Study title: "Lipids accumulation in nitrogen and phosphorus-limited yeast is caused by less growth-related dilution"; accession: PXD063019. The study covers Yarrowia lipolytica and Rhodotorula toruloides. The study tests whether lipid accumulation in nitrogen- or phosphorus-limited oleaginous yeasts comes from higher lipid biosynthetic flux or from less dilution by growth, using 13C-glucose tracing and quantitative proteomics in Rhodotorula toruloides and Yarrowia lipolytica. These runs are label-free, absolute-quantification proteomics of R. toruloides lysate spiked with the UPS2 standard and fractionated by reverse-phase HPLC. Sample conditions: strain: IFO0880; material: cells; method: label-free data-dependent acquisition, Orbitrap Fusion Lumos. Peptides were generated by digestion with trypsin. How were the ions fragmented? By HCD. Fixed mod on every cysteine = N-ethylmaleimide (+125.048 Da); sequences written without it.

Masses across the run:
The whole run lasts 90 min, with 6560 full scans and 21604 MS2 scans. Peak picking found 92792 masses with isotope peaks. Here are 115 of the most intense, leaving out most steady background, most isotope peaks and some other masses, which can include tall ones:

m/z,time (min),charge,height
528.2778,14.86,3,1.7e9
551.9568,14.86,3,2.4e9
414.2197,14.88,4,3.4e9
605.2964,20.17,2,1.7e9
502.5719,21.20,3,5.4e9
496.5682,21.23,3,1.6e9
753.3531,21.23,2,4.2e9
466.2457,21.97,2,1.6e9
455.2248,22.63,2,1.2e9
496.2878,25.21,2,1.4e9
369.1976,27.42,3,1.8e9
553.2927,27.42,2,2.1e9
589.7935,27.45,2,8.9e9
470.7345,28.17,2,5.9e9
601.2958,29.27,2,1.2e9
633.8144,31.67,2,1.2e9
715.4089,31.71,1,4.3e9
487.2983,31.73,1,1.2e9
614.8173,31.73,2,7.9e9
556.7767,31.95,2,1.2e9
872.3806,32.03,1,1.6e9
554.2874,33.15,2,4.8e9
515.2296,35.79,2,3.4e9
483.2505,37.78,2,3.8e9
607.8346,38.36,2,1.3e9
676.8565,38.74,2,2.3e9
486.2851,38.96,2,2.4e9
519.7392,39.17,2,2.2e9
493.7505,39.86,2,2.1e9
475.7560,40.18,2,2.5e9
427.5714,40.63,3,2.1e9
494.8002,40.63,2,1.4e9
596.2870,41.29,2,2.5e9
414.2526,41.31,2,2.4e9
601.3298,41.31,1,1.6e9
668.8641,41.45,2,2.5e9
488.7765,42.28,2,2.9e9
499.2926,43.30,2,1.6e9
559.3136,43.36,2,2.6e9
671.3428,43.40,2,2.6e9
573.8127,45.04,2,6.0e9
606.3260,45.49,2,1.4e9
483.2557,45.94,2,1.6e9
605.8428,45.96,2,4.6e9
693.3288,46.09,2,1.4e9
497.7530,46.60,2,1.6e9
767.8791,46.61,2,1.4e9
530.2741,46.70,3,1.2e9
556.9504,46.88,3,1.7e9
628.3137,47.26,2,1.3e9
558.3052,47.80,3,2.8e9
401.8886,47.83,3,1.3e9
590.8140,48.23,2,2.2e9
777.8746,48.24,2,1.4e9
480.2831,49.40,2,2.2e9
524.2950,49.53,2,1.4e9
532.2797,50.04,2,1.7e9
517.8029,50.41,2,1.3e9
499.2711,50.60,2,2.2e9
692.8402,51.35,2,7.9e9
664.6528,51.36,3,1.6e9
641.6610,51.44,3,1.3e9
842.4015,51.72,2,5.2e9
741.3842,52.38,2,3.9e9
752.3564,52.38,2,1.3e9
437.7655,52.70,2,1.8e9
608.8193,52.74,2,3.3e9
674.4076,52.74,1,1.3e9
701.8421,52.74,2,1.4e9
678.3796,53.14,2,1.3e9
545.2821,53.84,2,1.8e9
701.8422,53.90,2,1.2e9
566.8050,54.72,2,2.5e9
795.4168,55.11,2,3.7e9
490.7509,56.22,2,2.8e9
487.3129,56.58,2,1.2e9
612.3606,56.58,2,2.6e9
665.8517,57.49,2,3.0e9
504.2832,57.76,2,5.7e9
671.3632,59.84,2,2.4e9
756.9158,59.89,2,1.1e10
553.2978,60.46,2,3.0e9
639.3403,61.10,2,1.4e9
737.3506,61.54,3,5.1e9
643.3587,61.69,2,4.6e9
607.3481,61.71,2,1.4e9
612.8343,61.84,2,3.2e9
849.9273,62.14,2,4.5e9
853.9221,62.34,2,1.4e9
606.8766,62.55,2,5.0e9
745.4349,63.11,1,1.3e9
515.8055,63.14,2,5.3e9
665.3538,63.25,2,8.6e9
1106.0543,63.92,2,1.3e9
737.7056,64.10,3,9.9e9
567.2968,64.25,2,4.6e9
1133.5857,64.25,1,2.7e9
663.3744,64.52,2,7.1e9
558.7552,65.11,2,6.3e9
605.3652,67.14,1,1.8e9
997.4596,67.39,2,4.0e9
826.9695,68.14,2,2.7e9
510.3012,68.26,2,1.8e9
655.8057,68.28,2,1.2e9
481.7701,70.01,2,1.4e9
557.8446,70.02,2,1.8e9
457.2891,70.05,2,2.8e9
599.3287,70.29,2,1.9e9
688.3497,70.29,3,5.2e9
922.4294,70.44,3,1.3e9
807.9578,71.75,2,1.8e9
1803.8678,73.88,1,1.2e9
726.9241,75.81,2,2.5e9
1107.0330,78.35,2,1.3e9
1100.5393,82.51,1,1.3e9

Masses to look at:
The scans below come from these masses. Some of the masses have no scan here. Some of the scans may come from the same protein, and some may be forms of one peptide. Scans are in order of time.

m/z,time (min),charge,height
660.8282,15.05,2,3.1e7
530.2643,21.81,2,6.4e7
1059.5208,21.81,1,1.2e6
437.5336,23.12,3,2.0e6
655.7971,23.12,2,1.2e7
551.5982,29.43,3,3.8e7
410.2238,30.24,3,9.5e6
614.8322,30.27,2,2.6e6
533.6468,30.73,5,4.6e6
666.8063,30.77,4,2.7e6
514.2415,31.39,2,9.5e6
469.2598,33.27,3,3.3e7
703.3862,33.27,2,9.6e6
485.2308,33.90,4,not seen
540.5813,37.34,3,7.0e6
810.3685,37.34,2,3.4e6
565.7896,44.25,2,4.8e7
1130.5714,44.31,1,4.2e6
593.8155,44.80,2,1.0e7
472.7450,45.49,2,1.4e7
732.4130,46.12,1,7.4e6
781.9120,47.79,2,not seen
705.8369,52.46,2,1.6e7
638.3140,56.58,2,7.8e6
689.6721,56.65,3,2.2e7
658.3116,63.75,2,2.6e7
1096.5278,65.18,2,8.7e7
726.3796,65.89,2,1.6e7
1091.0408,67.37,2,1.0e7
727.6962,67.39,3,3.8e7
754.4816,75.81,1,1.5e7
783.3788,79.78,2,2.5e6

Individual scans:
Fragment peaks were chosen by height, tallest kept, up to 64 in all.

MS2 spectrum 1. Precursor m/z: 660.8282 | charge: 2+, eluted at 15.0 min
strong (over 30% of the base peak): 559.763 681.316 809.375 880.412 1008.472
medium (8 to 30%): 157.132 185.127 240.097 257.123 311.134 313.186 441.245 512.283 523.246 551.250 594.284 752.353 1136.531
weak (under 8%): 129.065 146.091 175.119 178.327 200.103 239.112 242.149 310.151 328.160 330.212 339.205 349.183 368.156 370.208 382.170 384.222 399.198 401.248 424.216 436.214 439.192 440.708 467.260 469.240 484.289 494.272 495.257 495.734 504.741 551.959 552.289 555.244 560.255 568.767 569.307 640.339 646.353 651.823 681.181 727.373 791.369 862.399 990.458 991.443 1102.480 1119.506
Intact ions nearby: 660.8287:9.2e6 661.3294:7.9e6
Call: ALQQAGASASSSSR, confident, 99%
Source protein: Uncharacterized protein (FGENESH: predicted gene_8.125, A0A0K3CFC6)
Peak assignments:
- internal AG, 129.065
- a_2, 157.132
- y_1, 175.119
- b_2, 185.127
- internal QA, 200.103
- internal LQ, 242.149
- internal QQ, 257.123
- b_3, 313.186
- internal QQA, 328.160
- y_3, 349.183
- internal LQQ, 370.208
- b_4-NH3, 424.216
- y_4, 436.214
- y_10^2, 440.708
- b_4, 441.245
- a_5, 484.289
- b_5-H2O, 494.272
- b_5-NH3, 495.257
- y_11-H2O^2, 495.734
- y_11^2, 504.741
- b_5, 512.283
- y_5, 523.246
- y_12-H2O^2, 559.763
- y_12-NH3^2, 560.255
- y_12^2, 568.767
- b_6, 569.307
- y_6, 594.284
- b_7, 640.339
- p-H2O^2, 651.823
- y_7, 681.316
- b_8, 727.373
- y_8, 752.353
- y_9-H2O, 791.369
- y_9, 809.375
- y_10-H2O, 862.399
- y_10, 880.412
- y_11-H2O, 990.458
- y_11-NH3, 991.443
- y_11, 1008.472
- y_12-NH3, 1119.506
- y_12, 1136.531

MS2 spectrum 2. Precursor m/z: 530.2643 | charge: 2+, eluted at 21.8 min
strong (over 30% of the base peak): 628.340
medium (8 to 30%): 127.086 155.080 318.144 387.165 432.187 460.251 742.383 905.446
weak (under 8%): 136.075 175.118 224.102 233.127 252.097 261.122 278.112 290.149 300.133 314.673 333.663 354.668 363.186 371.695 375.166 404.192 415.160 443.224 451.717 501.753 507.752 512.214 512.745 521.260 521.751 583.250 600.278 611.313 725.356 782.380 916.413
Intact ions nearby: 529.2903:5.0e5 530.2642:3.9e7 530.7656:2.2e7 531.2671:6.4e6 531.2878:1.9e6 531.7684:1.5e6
Call: GPYNPAPTSR, confident, 99%
Source protein: Proteophosphoglycan ppg4 (AAT19DRAFT_11523, A0A2S9ZX09)
Peak assignments:
- a_2, 127.086
- imm. Y, 136.075
- b_2, 155.080
- y_1, 175.118
- internal PY-CO, 233.127
- internal PY, 261.122
- internal YN, 278.112
- a_3, 290.149
- b_3-H2O, 300.133
- y_6^2, 314.673
- b_3, 318.144
- y_7^2, 371.695
- internal PYN, 375.166
- a_4, 404.192
- b_4-NH3, 415.160
- b_4, 432.187
- y_4-NH3, 443.224
- y_4, 460.251
- y_9^2, 501.753
- b_5-NH3, 512.214
- p-H2O^2, 521.260
- p-NH3^2, 521.751
- b_6-NH3, 583.250
- b_6, 600.278
- y_6-NH3, 611.313
- y_6, 628.340
- y_7-NH3, 725.356
- y_7, 742.383
- y_8, 905.446

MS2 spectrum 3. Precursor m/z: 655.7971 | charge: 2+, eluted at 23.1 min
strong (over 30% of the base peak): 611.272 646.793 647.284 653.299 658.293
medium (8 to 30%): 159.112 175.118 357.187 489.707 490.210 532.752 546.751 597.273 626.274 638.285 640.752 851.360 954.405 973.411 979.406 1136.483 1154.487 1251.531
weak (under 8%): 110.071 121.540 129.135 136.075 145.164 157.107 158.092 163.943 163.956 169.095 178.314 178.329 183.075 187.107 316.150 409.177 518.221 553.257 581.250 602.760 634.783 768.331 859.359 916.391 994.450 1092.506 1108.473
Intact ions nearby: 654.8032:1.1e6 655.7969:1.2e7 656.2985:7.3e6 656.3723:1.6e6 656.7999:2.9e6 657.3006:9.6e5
Call: RAEWDSGGGGYR, confident, 99%
Source protein: RHTO0S02e10550g1_1 (RHTO0S_02e10550g, A0A061AIX9)
Peak assignments:
- imm. Y, 136.075
- y_1-H2O, 157.107
- y_1-NH3, 158.092
- y_1, 175.118
- b_3, 357.187
- p-H2O^2, 646.793
- p-NH3^2, 647.284
- y_7, 653.299
- b_5, 658.293
- y_8, 768.331
- b_8, 859.359
- b_9, 916.391
- y_9, 954.405
- b_10, 973.411
- a_11, 1108.473
- b_11, 1136.483
- y_11, 1154.487

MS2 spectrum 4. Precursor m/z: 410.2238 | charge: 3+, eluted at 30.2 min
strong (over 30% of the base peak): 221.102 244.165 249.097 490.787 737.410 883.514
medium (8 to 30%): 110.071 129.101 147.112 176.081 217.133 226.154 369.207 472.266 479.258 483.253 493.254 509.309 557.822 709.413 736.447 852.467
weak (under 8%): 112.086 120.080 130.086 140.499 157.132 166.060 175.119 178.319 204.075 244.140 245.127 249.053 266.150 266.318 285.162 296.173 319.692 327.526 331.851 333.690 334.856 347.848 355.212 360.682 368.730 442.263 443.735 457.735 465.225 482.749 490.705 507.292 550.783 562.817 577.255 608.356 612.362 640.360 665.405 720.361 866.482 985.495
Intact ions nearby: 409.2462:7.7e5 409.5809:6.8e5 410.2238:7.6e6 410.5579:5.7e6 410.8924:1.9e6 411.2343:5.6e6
Call: (pyro)-QHPFARPPAPK, confident, 99%
Source protein: Proteophosphoglycan ppg4 (AAT19DRAFT_11523, A0A2S9ZX09)
Peak assignments:
- imm. H, 110.071
- imm. R-NH3, 112.086
- imm. F, 120.080
- y_1-H2O, 129.101
- y_1-NH3, 130.086
- y_1, 147.112
- internal PF-CO, 217.133
- a_2, 221.102
- y_2-H2O, 226.154
- y_2, 244.165
- internal PF, 245.127
- b_2, 249.097
- internal PPA, 266.150
- y_9^3, 327.526
- b_6^2, 360.682
- y_7^2, 368.730
- y_8^2, 442.263
- b_8^2, 457.735
- internal PFAR, 472.266
- y_9^2, 490.787
- b_9^2, 493.254
- y_5, 509.309
- y_6, 665.405
- b_6, 720.361
- y_7, 736.447
- y_8-NH3, 866.482
- y_8, 883.514
- b_9, 985.495

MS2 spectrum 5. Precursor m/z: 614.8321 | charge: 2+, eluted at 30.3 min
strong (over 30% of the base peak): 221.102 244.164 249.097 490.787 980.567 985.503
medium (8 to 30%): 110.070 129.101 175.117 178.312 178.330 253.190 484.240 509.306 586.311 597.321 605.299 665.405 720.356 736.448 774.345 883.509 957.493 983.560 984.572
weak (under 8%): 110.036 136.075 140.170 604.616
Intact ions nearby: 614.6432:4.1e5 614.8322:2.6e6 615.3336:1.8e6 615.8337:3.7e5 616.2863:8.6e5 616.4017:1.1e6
The same neutral mass as scan 4, at another charge and at about the same time. Shared peaks include scan 4's b_6, b_9, y_2, y_5, y_6, y_7, y_8 and y_9^2.
Call: (pyro)-QHPFARPPAPK, confident, 99%
Source protein: Proteophosphoglycan ppg4 (AAT19DRAFT_11523, A0A2S9ZX09)
Peak assignments:
- imm. H, 110.070
- y_1-H2O, 129.101
- a_2, 221.102
- y_2, 244.164
- b_2, 249.097
- b_9-H2O^2, 484.240
- y_9^2, 490.787
- y_5, 509.306
- y_6, 665.405
- b_6, 720.356
- y_7, 736.448
- y_8, 883.509
- y_9, 980.567
- b_9, 985.503

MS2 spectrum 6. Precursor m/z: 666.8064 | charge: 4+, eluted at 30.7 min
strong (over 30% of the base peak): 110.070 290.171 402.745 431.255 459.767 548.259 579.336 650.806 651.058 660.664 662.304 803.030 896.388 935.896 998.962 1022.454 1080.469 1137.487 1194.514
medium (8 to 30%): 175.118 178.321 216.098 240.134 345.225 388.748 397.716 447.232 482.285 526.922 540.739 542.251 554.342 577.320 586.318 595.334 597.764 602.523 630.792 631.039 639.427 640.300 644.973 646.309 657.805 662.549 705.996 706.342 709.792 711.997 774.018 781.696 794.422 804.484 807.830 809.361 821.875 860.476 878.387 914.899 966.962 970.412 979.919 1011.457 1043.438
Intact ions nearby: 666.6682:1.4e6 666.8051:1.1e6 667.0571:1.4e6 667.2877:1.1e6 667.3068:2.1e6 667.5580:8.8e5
Call: GSLSDAHPAADM(ox)RDDSLDSQPHVAR, confident, 99%
Source protein: BY PROTMAP: gi|342319280|gb|EGU11229.1| Serine/arginine repetitive matrix protein 2 [Rhodotorula glutinis ATCC 204091] (FGENESH: predicted gene_1.830, A0A0K3C5K5)
Peak assignments:
- imm. H, 110.070
- y_1, 175.118
- internal SQ, 216.098
- b_3-H2O, 240.134
- y_5^2, 290.171
- y_3, 345.225
- y_7^2, 397.716
- y_4, 482.285
- y_14^3, 548.259
- y_5, 579.336
- y_22^4, 602.523
- y_23^4, 630.792
- y_23^4+i, 631.039
- p-CH4SO^4, 650.806
- p-CH4SO^4+i, 651.058
- p-H2O^4, 662.304
- p-NH3^4, 662.549
- y_19^3, 711.997
- y_21^3, 774.018
- y_7, 794.422
- y_22^3, 803.030
- y_14^2, 821.875
- b_17^2, 878.387
- b_18^2, 935.896
- y_18-CH4SO^2, 966.962
- b_19-H2O^2, 970.412
- y_18^2, 998.962
- b_11, 1022.454
- b_20^2, 1043.438

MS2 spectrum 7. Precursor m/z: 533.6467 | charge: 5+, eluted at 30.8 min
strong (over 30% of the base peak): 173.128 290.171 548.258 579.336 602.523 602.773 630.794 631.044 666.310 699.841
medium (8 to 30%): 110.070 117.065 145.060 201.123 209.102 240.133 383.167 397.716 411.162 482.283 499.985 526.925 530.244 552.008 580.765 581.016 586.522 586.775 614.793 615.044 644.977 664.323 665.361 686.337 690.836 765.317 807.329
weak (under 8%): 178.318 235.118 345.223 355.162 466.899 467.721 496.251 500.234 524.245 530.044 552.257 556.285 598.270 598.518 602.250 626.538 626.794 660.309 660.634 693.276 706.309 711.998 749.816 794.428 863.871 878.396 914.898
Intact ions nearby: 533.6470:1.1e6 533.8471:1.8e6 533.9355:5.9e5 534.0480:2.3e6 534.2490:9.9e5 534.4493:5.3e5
Same neutral mass as scan 6, in a different charge state and at about the same time. Recurring here: scan 6's y_3, y_4, y_5, y_5^2, y_7, y_7^2, y_14^3 and y_19^3.
Call: GSLSDAHPAADM(ox)RDDSLDSQPHVAR, probable, 90%
Source protein: BY PROTMAP: gi|342319280|gb|EGU11229.1| Serine/arginine repetitive matrix protein 2 [Rhodotorula glutinis ATCC 204091] (FGENESH: predicted gene_1.830, A0A0K3C5K5)
Peak assignments:
- imm. H, 110.070
- a_2, 117.065
- b_2, 145.060
- b_3-H2O, 240.133
- y_5^2, 290.171
- y_3, 345.223
- internal PAAD, 355.162
- y_7^2, 397.716
- internal SDAH, 411.162
- y_4, 482.283
- p-H2O^5, 530.044
- p-NH3^5, 530.244
- y_14^3, 548.258
- y_5, 579.336
- y_18^3, 666.310
- y_19^3, 711.998
- y_7, 794.428

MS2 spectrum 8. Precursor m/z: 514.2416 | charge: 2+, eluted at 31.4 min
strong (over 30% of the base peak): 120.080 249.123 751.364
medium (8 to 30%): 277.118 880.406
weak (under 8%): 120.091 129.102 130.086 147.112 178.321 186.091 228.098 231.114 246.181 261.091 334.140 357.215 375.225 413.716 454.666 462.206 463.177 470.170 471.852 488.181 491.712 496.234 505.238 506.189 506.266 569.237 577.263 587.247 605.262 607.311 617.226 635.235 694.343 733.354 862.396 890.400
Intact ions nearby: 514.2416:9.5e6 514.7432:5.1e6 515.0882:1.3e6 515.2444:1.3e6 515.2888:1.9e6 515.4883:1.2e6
Call: FEGSTMEVK, confident, 99%
Source protein: DDT domain-containing protein (AAT19DRAFT_12960, A0A2T0AD58)
Peak assignments:
- imm. F, 120.080
- y_1-H2O, 129.102
- y_1-NH3, 130.086
- y_1, 147.112
- y_2, 246.181
- a_2, 249.123
- internal ME, 261.091
- b_2, 277.118
- b_3, 334.140
- y_3-H2O, 357.215
- y_3, 375.225
- p-H2O^2, 505.238
- y_4, 506.266
- y_5, 607.311
- y_6, 694.343
- y_7-H2O, 733.354
- y_7, 751.364
- y_8-H2O, 862.396
- y_8, 880.406

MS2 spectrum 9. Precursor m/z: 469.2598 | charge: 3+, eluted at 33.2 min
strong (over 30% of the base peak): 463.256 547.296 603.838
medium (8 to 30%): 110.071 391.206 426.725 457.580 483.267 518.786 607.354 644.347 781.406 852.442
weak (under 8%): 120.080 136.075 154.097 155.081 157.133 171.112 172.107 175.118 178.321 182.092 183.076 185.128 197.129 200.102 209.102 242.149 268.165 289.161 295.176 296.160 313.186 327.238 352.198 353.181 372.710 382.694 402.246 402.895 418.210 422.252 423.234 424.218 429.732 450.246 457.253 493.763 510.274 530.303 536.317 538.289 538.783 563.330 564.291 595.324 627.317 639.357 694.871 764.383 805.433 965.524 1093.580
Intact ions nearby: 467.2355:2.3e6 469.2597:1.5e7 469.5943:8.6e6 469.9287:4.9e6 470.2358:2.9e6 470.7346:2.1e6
Call: QAIGAIAHNQLNR, confident, 99%
Source protein: DNA-directed RNA polymerase subunit beta (Rt10032_c15g5549, A0A511KMB6)
Peak assignments:
- imm. H, 110.071
- internal AI-CO, 157.133
- internal IG, 171.112
- a_2, 172.107
- y_1, 175.118
- b_2-H2O, 182.092
- b_2-NH3, 183.076
- internal AI, 185.128
- b_2, 200.102
- internal AH, 209.102
- internal QL, 242.149
- y_2, 289.161
- b_3-H2O, 295.176
- b_3-NH3, 296.160
- b_3, 313.186
- b_4-H2O, 352.198
- b_4-NH3, 353.181
- b_8-H2O^2, 372.710
- y_6-NH3^2, 382.694
- y_6^2, 391.206
- y_3, 402.246
- y_11^3, 402.895
- y_7-NH3^2, 418.210
- b_5-H2O, 423.234
- b_5-NH3, 424.218
- y_7^2, 426.725
- b_9-H2O^2, 429.732
- p-H2O^3, 463.256
- y_8^2, 483.267
- b_10-H2O^2, 493.763
- y_9-NH3^2, 510.274
- y_9^2, 518.786
- y_4, 530.303
- b_6-H2O, 536.317
- y_10-NH3^2, 538.783
- y_10^2, 547.296
- y_11-NH3^2, 595.324
- y_11^2, 603.838
- b_7-H2O, 607.354
- y_5-NH3, 627.317
- y_12^2, 639.357
- y_5, 644.347
- y_6-NH3, 764.383
- y_6, 781.406
- y_7, 852.442
- y_8, 965.524
- y_10, 1093.580

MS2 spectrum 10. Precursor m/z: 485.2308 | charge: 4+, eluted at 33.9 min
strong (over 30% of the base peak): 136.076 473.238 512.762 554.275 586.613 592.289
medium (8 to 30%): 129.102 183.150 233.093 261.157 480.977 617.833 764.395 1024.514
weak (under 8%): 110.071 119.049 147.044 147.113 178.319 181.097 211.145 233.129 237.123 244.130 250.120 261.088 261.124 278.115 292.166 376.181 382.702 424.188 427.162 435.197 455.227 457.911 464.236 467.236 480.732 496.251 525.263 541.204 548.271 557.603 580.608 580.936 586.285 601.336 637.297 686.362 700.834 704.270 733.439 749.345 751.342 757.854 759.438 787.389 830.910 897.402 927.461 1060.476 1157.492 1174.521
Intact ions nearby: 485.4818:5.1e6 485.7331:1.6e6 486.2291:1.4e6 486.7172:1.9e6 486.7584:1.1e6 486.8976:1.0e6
Call: YNSSDHPIPYYKPDGGK, confident, 99%
Source protein: Replication factor C subunit 1 (AAT19DRAFT_14680, A0A2T0A8I2)
Peak assignments:
- imm. H, 110.071
- y_1-H2O, 129.102
- imm. Y, 136.076
- y_1, 147.113
- internal PI-CO, 183.150
- internal PI, 211.145
- internal PY-CO, 233.129
- y_5^2, 237.123
- y_3-NH3, 244.130
- a_2, 250.120
- b_2-NH3, 261.088
- internal PY, 261.124
- y_3, 261.157
- b_2, 278.115
- y_6-H2O^2, 292.166
- y_4, 376.181
- y_7^2, 382.702
- internal PYY, 424.188
- internal SSDH, 427.162
- y_5-H2O, 455.227
- y_12^3, 457.911
- y_8^2, 464.236
- y_5, 473.238
- p-H2O^4, 480.732
- p-NH3^4, 480.977
- y_13^3, 496.251
- y_9^2, 512.762
- y_14^3, 525.263
- y_15^3, 554.275
- y_16^3, 592.289
- y_6, 601.336
- y_11^2, 617.833
- y_12^2, 686.362
- b_6, 704.270
- y_7, 764.395
- y_14^2, 787.389
- y_15^2, 830.910
- y_8, 927.461
- y_9, 1024.514
- b_10-NH3, 1157.492
- b_10, 1174.521

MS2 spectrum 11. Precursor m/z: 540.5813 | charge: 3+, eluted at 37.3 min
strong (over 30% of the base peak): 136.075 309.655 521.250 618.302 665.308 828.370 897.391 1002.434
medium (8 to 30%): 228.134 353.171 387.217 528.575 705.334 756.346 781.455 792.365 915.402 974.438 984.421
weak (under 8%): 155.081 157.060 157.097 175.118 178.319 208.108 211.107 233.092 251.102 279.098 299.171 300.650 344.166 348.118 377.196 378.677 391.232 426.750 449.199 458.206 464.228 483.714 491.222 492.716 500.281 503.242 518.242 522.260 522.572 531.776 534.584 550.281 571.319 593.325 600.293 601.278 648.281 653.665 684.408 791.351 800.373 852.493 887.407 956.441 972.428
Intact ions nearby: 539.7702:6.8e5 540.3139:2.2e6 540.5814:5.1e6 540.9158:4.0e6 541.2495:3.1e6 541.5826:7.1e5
Call: RVMYDYSSPGSAMR, confident, 99%
Source protein: Proteophosphoglycan ppg4 (AAT19DRAFT_11523, A0A2S9ZX09)
Peak assignments:
- imm. Y, 136.075
- internal PG, 155.081
- y_1, 175.118
- internal YS-H2O, 233.092
- internal YS, 251.102
- internal YD, 279.098
- y_6-H2O^2, 300.650
- y_6^2, 309.655
- y_7-H2O^2, 344.166
- y_7^2, 353.171
- y_3, 377.196
- b_3, 387.217
- b_7-H2O^2, 449.199
- b_7^2, 458.206
- y_4, 464.228
- b_8-H2O^2, 492.716
- y_5-H2O, 503.242
- y_5, 521.250
- b_4, 550.281
- y_6-H2O, 600.293
- y_6-NH3, 601.278
- y_6, 618.302
- b_5-NH3, 648.281
- b_5, 665.308
- y_7, 705.334
- y_8, 792.365
- a_6, 800.373
- b_6, 828.370
- a_7, 887.407
- b_7-H2O, 897.391
- b_7, 915.402
- a_8, 974.438
- b_8-H2O, 984.421
- b_8, 1002.434

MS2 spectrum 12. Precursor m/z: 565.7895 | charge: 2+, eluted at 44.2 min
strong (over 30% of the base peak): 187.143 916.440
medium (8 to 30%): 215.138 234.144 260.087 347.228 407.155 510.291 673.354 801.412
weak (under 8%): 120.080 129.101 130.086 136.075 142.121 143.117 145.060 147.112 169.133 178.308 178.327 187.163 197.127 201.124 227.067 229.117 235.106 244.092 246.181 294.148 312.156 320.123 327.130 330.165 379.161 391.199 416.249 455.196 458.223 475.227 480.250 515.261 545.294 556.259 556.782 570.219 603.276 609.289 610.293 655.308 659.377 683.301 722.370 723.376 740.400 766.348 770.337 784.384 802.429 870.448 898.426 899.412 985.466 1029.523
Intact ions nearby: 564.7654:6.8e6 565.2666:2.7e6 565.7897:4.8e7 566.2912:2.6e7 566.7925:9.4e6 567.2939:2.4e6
Call: TLDQYYLSK, confident, 99%
Source protein: Replication factor C subunit 1 (AAT19DRAFT_14680, A0A2T0A8I2)
Peak assignments:
- y_1-H2O, 129.101
- y_1-NH3, 130.086
- imm. Y, 136.075
- y_1, 147.112
- a_2, 187.143
- b_2-H2O, 197.127
- internal LS, 201.124
- b_2, 215.138
- internal LD, 229.117
- y_2, 234.144
- internal DQ, 244.092
- b_3-H2O, 312.156
- b_3, 330.165
- y_3, 347.228
- internal DQY, 407.155
- b_4, 458.223
- y_4, 510.291
- y_8^2, 515.261
- p-H2O^2, 556.782
- internal DQYY, 570.219
- b_5-H2O, 603.276
- y_5, 673.354
- y_6-NH3, 784.384
- y_6, 801.412
- y_7-H2O, 898.426
- y_7-NH3, 899.412
- y_7, 916.440
- y_8, 1029.523

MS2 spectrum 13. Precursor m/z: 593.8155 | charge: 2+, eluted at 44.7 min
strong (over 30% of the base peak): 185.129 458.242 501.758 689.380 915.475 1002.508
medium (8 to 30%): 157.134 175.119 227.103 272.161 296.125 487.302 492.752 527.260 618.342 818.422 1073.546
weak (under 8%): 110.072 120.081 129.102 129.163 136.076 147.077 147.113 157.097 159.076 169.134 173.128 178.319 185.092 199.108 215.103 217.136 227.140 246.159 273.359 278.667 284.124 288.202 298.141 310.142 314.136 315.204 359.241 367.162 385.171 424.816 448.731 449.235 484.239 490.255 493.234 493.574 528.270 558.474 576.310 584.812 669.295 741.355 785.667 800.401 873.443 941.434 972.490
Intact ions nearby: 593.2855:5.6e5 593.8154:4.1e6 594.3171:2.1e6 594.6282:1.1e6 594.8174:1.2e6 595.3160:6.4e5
Call: IASPEAMQAIR, confident, 99%
Source protein: Uncharacterized protein (FGENESH: predicted gene_8.125, A0A0K3CFC6)
Peak assignments:
- internal SP-CO, 157.097
- a_2, 157.134
- internal AS, 159.076
- y_1, 175.119
- internal SP, 185.092
- b_2, 185.129
- internal PE-CO, 199.108
- internal PE, 227.103
- b_3, 272.161
- y_2, 288.202
- internal SPE-H2O, 296.125
- internal PEA, 298.141
- internal SPE, 314.136
- y_3, 359.241
- internal ASPE, 385.171
- y_8-H2O^2, 449.235
- y_8^2, 458.242
- y_4, 487.302
- y_9-H2O^2, 492.752
- y_9^2, 501.758
- y_10-H2O^2, 528.270
- p-H2O^2, 584.812
- y_5, 618.342
- y_6, 689.380
- y_7, 818.422
- y_8, 915.475
- y_9, 1002.508
- y_10, 1073.546

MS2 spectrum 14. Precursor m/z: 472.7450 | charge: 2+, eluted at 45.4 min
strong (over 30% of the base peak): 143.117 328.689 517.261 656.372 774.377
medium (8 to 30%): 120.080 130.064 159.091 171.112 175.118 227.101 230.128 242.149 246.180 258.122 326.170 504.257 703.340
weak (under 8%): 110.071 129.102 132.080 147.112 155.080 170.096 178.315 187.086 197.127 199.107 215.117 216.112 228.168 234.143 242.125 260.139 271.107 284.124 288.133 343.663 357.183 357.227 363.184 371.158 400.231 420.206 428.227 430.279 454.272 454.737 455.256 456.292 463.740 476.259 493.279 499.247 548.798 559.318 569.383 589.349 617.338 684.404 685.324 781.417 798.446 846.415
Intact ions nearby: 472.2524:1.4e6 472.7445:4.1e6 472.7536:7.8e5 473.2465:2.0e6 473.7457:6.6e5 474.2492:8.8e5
Call: GIAWPGESK, confident, 99%
Source protein: RHTO0S02e15654g1_1 (RHTO0S_02e15654g, A0A061AIV6)
Peak assignments:
- y_1-H2O, 129.102
- a_2, 143.117
- y_1, 147.112
- internal PG, 155.080
- imm. W, 159.091
- b_2, 171.112
- internal AW-CO, 230.128
- y_2, 234.143
- b_3, 242.149
- internal AW, 258.122
- internal PGE, 284.124
- y_6-NH3^2, 343.663
- y_3, 363.184
- a_4, 400.231
- y_4, 420.206
- b_4, 428.227
- p-H2O^2, 463.740
- y_5-H2O, 499.247
- y_5, 517.261
- y_6-H2O, 685.324
- y_6, 703.340
- y_7, 774.377

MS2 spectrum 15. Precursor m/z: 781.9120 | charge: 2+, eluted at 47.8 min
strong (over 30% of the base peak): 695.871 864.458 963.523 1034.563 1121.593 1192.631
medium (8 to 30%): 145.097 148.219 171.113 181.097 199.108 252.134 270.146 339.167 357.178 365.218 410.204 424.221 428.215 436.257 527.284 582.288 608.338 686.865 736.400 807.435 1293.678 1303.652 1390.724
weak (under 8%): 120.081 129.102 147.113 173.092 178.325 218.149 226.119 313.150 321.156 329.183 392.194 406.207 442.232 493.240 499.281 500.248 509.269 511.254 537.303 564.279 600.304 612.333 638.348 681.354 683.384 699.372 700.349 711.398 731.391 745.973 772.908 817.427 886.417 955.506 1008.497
Call: TAPTASAVGAQATAFAK, confident, 99%
Source protein: Mitochondrial import inner membrane translocase subunit TIM23 (FGENESH: predicted gene_1.719, A0A0K3C7Q2)
Peak assignments:
- imm. F, 120.081
- y_1-H2O, 129.102
- a_2, 145.097
- y_1, 147.113
- internal AV, 171.113
- b_2, 173.092
- internal PT-H2O, 181.097
- internal PT, 199.108
- y_2, 218.149
- b_3-H2O, 252.134
- b_3, 270.146
- internal ASAV, 329.183
- internal PTAS, 357.178
- y_3, 365.218
- b_5-H2O, 424.221
- internal PTASA, 428.215
- y_4, 436.257
- b_5, 442.232
- y_11-NH3^2, 509.269
- b_6-H2O, 511.254
- internal PTASAV, 527.284
- y_5, 537.303
- b_7-H2O, 582.288
- b_7, 600.304
- y_6, 608.338
- b_8-H2O, 681.354
- y_15-H2O^2, 686.865
- y_15^2, 695.871
- b_8, 699.372
- y_16^2, 731.391
- y_7, 736.400
- p-H2O^2, 772.908
- y_8, 807.435
- y_9, 864.458
- y_10, 963.523
- y_11, 1034.563
- y_12, 1121.593
- y_13, 1192.631
- y_14, 1293.678
- y_15, 1390.724

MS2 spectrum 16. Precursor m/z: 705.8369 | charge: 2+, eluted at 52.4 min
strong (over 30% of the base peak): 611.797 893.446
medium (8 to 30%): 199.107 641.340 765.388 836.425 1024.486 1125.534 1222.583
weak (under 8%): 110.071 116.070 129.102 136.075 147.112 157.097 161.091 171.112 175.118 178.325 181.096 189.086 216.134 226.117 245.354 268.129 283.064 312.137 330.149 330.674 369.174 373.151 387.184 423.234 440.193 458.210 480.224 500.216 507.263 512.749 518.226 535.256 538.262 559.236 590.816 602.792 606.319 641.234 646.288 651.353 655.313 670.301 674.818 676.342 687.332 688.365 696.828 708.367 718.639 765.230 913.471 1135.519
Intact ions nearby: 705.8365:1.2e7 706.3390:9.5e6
Call: TSPTMGAGGLDTFR, confident, 99%
Source protein: Proteophosphoglycan ppg4 (FGENESH: predicted gene_11.111, A0A0K3CJB3)
Peak assignments:
- a_2, 161.091
- internal GL, 171.112
- y_1, 175.118
- internal PT-H2O, 181.096
- b_2, 189.086
- internal PT, 199.107
- b_3-H2O, 268.129
- internal PTM-H2O, 312.137
- internal PTM, 330.149
- b_4-H2O, 369.174
- b_4, 387.184
- y_3, 423.234
- b_5-H2O, 500.216
- y_10^2, 512.749
- b_5, 518.226
- y_4, 538.262
- y_12-H2O^2, 602.792
- y_12^2, 611.797
- b_7, 646.288
- y_5, 651.353
- y_13^2, 655.313
- p-H2O^2, 696.828
- y_6, 708.367
- y_7, 765.388
- y_8, 836.425
- y_9, 893.446
- y_10, 1024.486
- y_11, 1125.534
- y_12, 1222.583

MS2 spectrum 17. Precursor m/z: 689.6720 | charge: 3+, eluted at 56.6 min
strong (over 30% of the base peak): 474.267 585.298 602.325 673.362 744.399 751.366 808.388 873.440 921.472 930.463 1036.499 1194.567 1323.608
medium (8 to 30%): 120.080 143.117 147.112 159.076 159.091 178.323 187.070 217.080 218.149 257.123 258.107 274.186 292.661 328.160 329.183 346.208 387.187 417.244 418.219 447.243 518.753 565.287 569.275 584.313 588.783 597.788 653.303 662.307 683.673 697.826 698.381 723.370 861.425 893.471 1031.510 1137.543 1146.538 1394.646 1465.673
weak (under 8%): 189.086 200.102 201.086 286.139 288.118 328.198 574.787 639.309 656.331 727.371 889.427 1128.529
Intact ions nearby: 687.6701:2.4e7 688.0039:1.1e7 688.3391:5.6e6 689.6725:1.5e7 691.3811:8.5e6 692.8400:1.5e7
Call: FNRFWGLDTGEAAQGAQAK, confident, 99%
Source protein: Holocytochrome c-type synthase (FGENESH: predicted gene_11.126, A0A0K3CJF0)
Peak assignments:
- imm. F, 120.080
- y_1, 147.112
- internal TG, 159.076
- imm. W, 159.091
- internal GE, 187.070
- internal DT-CO, 189.086
- internal AQ, 200.102
- internal EA, 201.086
- internal DT, 217.080
- y_2, 218.149
- internal AQG, 257.123
- internal GEA, 258.107
- internal GLD, 286.139
- internal TGE, 288.118
- internal AAQG, 328.160
- y_3-H2O, 328.198
- y_3-NH3, 329.183
- y_3, 346.208
- internal GLDT, 387.187
- y_4, 417.244
- b_3, 418.219
- y_5, 474.267
- b_8^2, 518.753
- b_4, 565.287
- b_9^2, 569.275
- y_6-NH3, 585.298
- b_10-H2O^2, 588.783
- b_10^2, 597.788
- y_6, 602.325
- b_11-H2O^2, 653.303
- y_7-NH3, 656.331
- b_11^2, 662.307
- y_7, 673.362
- p-H2O^3, 683.673
- b_12^2, 697.826
- a_5, 723.370
- y_8-NH3, 727.371
- y_8, 744.399
- b_5, 751.366
- b_6, 808.388
- y_9, 873.440
- a_7, 893.471
- b_7, 921.472
- y_10, 930.463
- y_11, 1031.510
- b_8, 1036.499
- y_12-H2O, 1128.529
- b_9, 1137.543
- y_12, 1146.538
- b_10, 1194.567
- b_11, 1323.608
- b_12, 1394.646
- b_13, 1465.673

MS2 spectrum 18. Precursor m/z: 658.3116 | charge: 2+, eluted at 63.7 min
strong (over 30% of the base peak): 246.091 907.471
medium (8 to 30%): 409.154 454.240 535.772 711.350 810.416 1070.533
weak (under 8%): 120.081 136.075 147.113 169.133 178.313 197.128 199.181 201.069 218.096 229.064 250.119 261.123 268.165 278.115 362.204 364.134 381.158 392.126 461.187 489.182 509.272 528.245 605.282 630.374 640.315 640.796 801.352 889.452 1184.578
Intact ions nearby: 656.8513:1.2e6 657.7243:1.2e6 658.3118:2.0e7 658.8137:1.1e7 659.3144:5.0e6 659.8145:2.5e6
Call: MNYPVAMFGGTK, confident, 99%
Source protein: RHTO0S02e15654g1_1 (RHTO0S_02e15654g, A0A061AIV6)
Peak assignments:
- imm. F, 120.081
- imm. Y, 136.075
- y_1, 147.113
- internal PV-CO, 169.133
- internal PV, 197.128
- a_2, 218.096
- b_2-NH3, 229.064
- b_2, 246.091
- internal NY-CO, 250.119
- internal YP, 261.123
- internal PVA, 268.165
- internal NY, 278.115
- y_4, 362.204
- a_3, 381.158
- b_3-NH3, 392.126
- b_3, 409.154
- y_9^2, 454.240
- b_4-NH3, 489.182
- y_5, 509.272
- y_10^2, 535.772
- y_6, 640.315
- y_7, 711.350
- y_8, 810.416
- y_9, 907.471
- y_10, 1070.533
- y_11, 1184.578

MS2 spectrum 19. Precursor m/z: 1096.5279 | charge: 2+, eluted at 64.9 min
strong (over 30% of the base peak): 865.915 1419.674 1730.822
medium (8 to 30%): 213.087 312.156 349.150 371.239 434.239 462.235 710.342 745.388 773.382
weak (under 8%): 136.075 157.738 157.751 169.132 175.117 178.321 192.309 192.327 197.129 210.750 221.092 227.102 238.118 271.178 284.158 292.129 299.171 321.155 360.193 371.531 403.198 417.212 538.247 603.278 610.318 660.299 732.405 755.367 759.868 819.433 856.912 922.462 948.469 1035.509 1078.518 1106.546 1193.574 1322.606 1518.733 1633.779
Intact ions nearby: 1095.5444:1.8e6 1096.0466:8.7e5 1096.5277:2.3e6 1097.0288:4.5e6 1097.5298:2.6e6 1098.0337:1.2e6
Call: GAYGLPDVPESASESPTYPVR, confident, 99%
Source protein: Proteophosphoglycan ppg4 (AAT19DRAFT_11523, A0A2S9ZX09)
Peak assignments:
- imm. Y, 136.075
- internal VP-CO, 169.132
- y_1, 175.117
- internal VP, 197.129
- internal PD, 213.087
- internal YG, 221.092
- internal PE, 227.102
- b_3, 292.129
- internal PDV, 312.156
- a_4, 321.155
- b_4, 349.150
- internal YPV, 360.193
- y_3, 371.239
- a_5, 434.239
- b_5, 462.235
- internal PDVPE, 538.247
- y_13^2, 710.342
- y_6, 732.405
- a_8, 745.388
- b_8-H2O, 755.367
- y_14^2, 759.868
- b_8, 773.382
- y_7, 819.433
- y_16-H2O^2, 856.912
- y_16^2, 865.915
- y_17^2, 922.462
- y_8, 948.469
- y_9, 1035.509
- y_10, 1106.546
- y_11, 1193.574
- y_12, 1322.606
- y_13, 1419.674
- y_14, 1518.733
- y_15, 1633.779
- y_16, 1730.822

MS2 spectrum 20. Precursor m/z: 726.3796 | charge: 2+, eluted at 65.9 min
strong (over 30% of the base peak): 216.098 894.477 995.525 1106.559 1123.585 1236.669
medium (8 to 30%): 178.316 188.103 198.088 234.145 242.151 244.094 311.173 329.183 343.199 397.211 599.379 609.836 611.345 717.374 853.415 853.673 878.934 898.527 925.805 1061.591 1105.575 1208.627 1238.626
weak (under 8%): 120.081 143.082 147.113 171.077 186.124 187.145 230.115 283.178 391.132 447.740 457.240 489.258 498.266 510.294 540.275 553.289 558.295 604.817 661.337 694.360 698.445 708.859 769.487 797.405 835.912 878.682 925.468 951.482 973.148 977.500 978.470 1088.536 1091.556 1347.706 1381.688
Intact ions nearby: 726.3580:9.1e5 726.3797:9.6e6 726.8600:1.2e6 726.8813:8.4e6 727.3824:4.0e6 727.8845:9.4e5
Call: NTIQTPWTLYSK, confident, 99%
Source protein: Replication factor C subunit 1 (AAT19DRAFT_14680, A0A2T0A8I2)
Peak assignments:
- y_1, 147.113
- a_2, 188.103
- b_2-H2O, 198.088
- b_2, 216.098
- internal QT, 230.115
- y_2, 234.145
- internal IQ, 242.151
- b_3-H2O, 311.173
- b_3, 329.183
- internal TIQ, 343.199
- y_3, 397.211
- y_7^2, 447.740
- b_4, 457.240
- y_8-H2O^2, 489.258
- y_8^2, 498.266
- y_4, 510.294
- b_5-H2O, 540.275
- y_9-H2O^2, 553.289
- b_5, 558.295
- y_10-H2O^2, 609.836
- y_5, 611.345
- internal PWTLY, 661.337
- p-H2O^2, 717.374
- y_7, 894.477
- y_8, 995.525
- y_9-H2O, 1105.575
- y_9-NH3, 1106.559
- y_9, 1123.585
- y_10, 1236.669

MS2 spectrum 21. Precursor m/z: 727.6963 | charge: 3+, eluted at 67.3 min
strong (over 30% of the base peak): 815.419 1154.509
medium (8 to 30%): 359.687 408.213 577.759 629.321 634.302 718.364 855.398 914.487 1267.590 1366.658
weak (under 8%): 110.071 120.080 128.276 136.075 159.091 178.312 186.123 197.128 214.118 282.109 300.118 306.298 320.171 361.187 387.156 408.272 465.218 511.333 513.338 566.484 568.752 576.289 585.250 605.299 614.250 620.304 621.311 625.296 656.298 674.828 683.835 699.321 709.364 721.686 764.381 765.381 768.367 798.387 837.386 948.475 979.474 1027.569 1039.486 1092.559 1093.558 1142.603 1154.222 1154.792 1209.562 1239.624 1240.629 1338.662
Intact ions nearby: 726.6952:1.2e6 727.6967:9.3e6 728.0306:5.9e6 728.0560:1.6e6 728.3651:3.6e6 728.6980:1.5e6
Call: YRPTSYSPSDIVPPPYWR, confident, 99%
Source protein: RHTO0S02e15654g1_1 (RHTO0S_02e15654g, A0A061AIV6)
Peak assignments:
- imm. Y, 136.075
- imm. W, 159.091
- internal VP, 197.128
- internal PSD-H2O, 282.109
- internal PSD, 300.118
- b_2, 320.171
- y_5^2, 359.687
- y_6^2, 408.213
- b_10-H2O^2, 568.752
- b_10^2, 577.759
- b_5, 605.299
- y_4, 621.311
- b_11-H2O^2, 625.296
- b_11^2, 634.302
- b_12-H2O^2, 674.828
- b_12^2, 683.835
- y_5, 718.364
- p-H2O^3, 721.686
- b_6, 768.367
- y_6-NH3, 798.387
- y_6, 815.419
- b_7-H2O, 837.386
- b_7, 855.398
- y_7, 914.487
- y_8, 1027.569
- b_9, 1039.486
- y_9, 1142.603
- b_10, 1154.509
- b_11, 1267.590
- a_12, 1338.662
- b_12, 1366.658

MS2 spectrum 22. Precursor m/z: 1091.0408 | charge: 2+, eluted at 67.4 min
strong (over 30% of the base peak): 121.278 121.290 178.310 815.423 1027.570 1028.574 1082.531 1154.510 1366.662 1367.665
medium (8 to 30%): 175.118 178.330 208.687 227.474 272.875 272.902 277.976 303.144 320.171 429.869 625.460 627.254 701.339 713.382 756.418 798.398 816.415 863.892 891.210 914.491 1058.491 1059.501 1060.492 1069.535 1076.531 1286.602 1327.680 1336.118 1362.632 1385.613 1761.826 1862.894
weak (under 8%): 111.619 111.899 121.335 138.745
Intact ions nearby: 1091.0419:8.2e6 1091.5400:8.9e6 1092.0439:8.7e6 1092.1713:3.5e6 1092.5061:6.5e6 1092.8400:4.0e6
Same neutral mass as scan 21, at another charge and at about the same time. Shared peaks include that scan's b_2, b_10, b_12, y_6, y_7 and y_8.
Call: YRPTSYSPSDIVPPPYWR, probable, 90%
Source protein: RHTO0S02e15654g1_1 (RHTO0S_02e15654g, A0A061AIV6)
Peak assignments:
- y_1, 175.118
- b_2-NH3, 303.144
- b_2, 320.171
- y_5-NH3, 701.339
- y_6-NH3, 798.398
- y_6, 815.423
- y_7, 914.491
- y_8, 1027.570
- p-NH3^2, 1082.531
- b_10, 1154.510
- b_12, 1366.662
- b_12+i, 1367.665

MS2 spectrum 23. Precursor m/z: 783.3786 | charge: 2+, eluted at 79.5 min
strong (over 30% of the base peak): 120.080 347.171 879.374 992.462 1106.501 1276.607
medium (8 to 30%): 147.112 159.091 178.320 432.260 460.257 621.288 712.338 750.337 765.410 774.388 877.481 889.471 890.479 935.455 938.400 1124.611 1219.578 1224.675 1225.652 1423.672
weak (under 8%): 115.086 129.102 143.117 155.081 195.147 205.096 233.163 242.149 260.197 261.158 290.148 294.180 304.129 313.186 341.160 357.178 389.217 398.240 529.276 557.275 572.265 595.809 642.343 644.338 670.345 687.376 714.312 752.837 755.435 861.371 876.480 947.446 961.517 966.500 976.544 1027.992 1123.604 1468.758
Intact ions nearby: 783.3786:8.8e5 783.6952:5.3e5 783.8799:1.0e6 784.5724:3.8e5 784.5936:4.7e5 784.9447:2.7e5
Call: AAFGINIEEMDDLK, confident, 99%
Source protein: DNA-directed RNA polymerase subunit beta (Rt10032_c15g5549, A0A511KMB6)
Peak assignments:
- a_2, 115.086
- imm. F, 120.080
- y_1-H2O, 129.102
- y_1, 147.112
- internal FG, 205.096
- y_2, 260.197
- b_3, 290.148
- b_4, 347.171
- internal NIE, 357.178
- internal AFGI, 389.217
- internal GINI, 398.240
- a_5, 432.260
- b_5, 460.257
- b_6-NH3, 557.275
- y_5, 621.288
- b_7-NH3, 670.345
- b_7, 687.376
- y_12^2, 712.338
- y_6, 750.337
- y_7-H2O, 861.371
- y_7, 879.374
- y_8, 992.462
- y_9, 1106.501
- y_10, 1219.578
- y_11, 1276.607
- y_12, 1423.672

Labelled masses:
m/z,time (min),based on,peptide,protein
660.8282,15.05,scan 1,ALQQAGASASSSSR,Uncharacterized protein (A0A0K3CFC6)
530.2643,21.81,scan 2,GPYNPAPTSR,Proteophosphoglycan ppg4 (A0A2S9ZX09)
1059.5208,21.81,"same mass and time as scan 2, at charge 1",GPYNPAPTSR,Proteophosphoglycan ppg4 (A0A2S9ZX09)
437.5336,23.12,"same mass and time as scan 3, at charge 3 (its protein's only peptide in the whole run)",RAEWDSGGGGYR,RHTO0S02e10550g1_1 (A0A061AIX9) (rests on one peptide)
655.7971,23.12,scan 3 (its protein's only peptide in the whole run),RAEWDSGGGGYR,RHTO0S02e10550g1_1 (A0A061AIX9) (rests on one peptide)
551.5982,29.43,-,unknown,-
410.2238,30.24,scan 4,(pyro)-QHPFARPPAPK,Proteophosphoglycan ppg4 (A0A2S9ZX09)
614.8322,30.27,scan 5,(pyro)-QHPFARPPAPK,Proteophosphoglycan ppg4 (A0A2S9ZX09)
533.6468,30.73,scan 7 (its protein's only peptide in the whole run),GSLSDAHPAADM(ox)RDDSLDSQPHVAR,BY PROTMAP: gi|342319280|gb|EGU11229.1| Serine/arginine repetitive matrix protein 2 [Rhodotorula glutinis ATCC 204091] (A0A0K3C5K5) (rests on one peptide)
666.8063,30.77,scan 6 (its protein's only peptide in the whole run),GSLSDAHPAADM(ox)RDDSLDSQPHVAR,BY PROTMAP: gi|342319280|gb|EGU11229.1| Serine/arginine repetitive matrix protein 2 [Rhodotorula glutinis ATCC 204091] (A0A0K3C5K5) (rests on one peptide)
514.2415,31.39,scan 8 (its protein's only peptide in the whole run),FEGSTMEVK,DDT domain-containing protein (A0A2T0AD58) (rests on one peptide)
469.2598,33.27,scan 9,QAIGAIAHNQLNR,DNA-directed RNA polymerase subunit beta (A0A511KMB6)
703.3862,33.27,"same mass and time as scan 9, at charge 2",QAIGAIAHNQLNR,DNA-directed RNA polymerase subunit beta (A0A511KMB6)
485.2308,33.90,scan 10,YNSSDHPIPYYKPDGGK,Replication factor C subunit 1 (A0A2T0A8I2)
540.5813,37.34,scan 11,RVMYDYSSPGSAMR,Proteophosphoglycan ppg4 (A0A2S9ZX09)
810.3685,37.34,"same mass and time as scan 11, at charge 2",RVMYDYSSPGSAMR,Proteophosphoglycan ppg4 (A0A2S9ZX09)
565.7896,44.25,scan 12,TLDQYYLSK,Replication factor C subunit 1 (A0A2T0A8I2)
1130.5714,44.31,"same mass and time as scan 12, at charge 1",TLDQYYLSK,Replication factor C subunit 1 (A0A2T0A8I2)
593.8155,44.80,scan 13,IASPEAMQAIR,Uncharacterized protein (A0A0K3CFC6)
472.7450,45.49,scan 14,GIAWPGESK,RHTO0S02e15654g1_1 (A0A061AIV6)
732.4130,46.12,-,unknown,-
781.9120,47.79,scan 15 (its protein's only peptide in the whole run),TAPTASAVGAQATAFAK,Mitochondrial import inner membrane translocase subunit TIM23 (A0A0K3C7Q2) (rests on one peptide)
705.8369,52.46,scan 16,TSPTMGAGGLDTFR,Proteophosphoglycan ppg4 (A0A0K3CJB3)
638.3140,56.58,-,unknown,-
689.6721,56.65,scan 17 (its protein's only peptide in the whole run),FNRFWGLDTGEAAQGAQAK,Holocytochrome c-type synthase (A0A0K3CJF0) (rests on one peptide)
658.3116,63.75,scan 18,MNYPVAMFGGTK,RHTO0S02e15654g1_1 (A0A061AIV6)
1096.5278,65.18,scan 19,GAYGLPDVPESASESPTYPVR,Proteophosphoglycan ppg4 (A0A2S9ZX09)
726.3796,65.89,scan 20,NTIQTPWTLYSK,Replication factor C subunit 1 (A0A2T0A8I2)
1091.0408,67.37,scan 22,YRPTSYSPSDIVPPPYWR,RHTO0S02e15654g1_1 (A0A061AIV6)
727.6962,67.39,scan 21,YRPTSYSPSDIVPPPYWR,RHTO0S02e15654g1_1 (A0A061AIV6)
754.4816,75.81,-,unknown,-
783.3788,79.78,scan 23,AAFGINIEEMDDLK,DNA-directed RNA polymerase subunit beta (A0A511KMB6)

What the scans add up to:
- Scans 1 and 13: 2 peptides of Uncharacterized protein (FGENESH: predicted gene_8.125, A0A0K3CFC6). These scans cover residues 59-69 and 404-417 of its 458 residues.
- Scans 2, 4, 5, 11 and 19: 4 peptides of Proteophosphoglycan ppg4 (AAT19DRAFT_11523, A0A2S9ZX09). These scans cover residues 452-462, 546-559, 694-703 and 862-882 of its 1197 residues.
- Scans 9 and 23: 2 peptides of DNA-directed RNA polymerase subunit beta (Rt10032_c15g5549, A0A511KMB6). These scans cover residues 415-428 and 867-879 of its 1312 residues.
- Scans 10, 12 and 20: 3 peptides of Replication factor C subunit 1 (AAT19DRAFT_14680, A0A2T0A8I2). These scans cover residues 558-569, 747-755 and 791-807 of its 944 residues.
- Scans 14, 18, 21 and 22: 3 peptides of RHTO0S02e15654g1_1 (RHTO0S_02e15654g, A0A061AIV6). These scans cover residues 238-246, 248-265 and 321-332 of its 392 residues.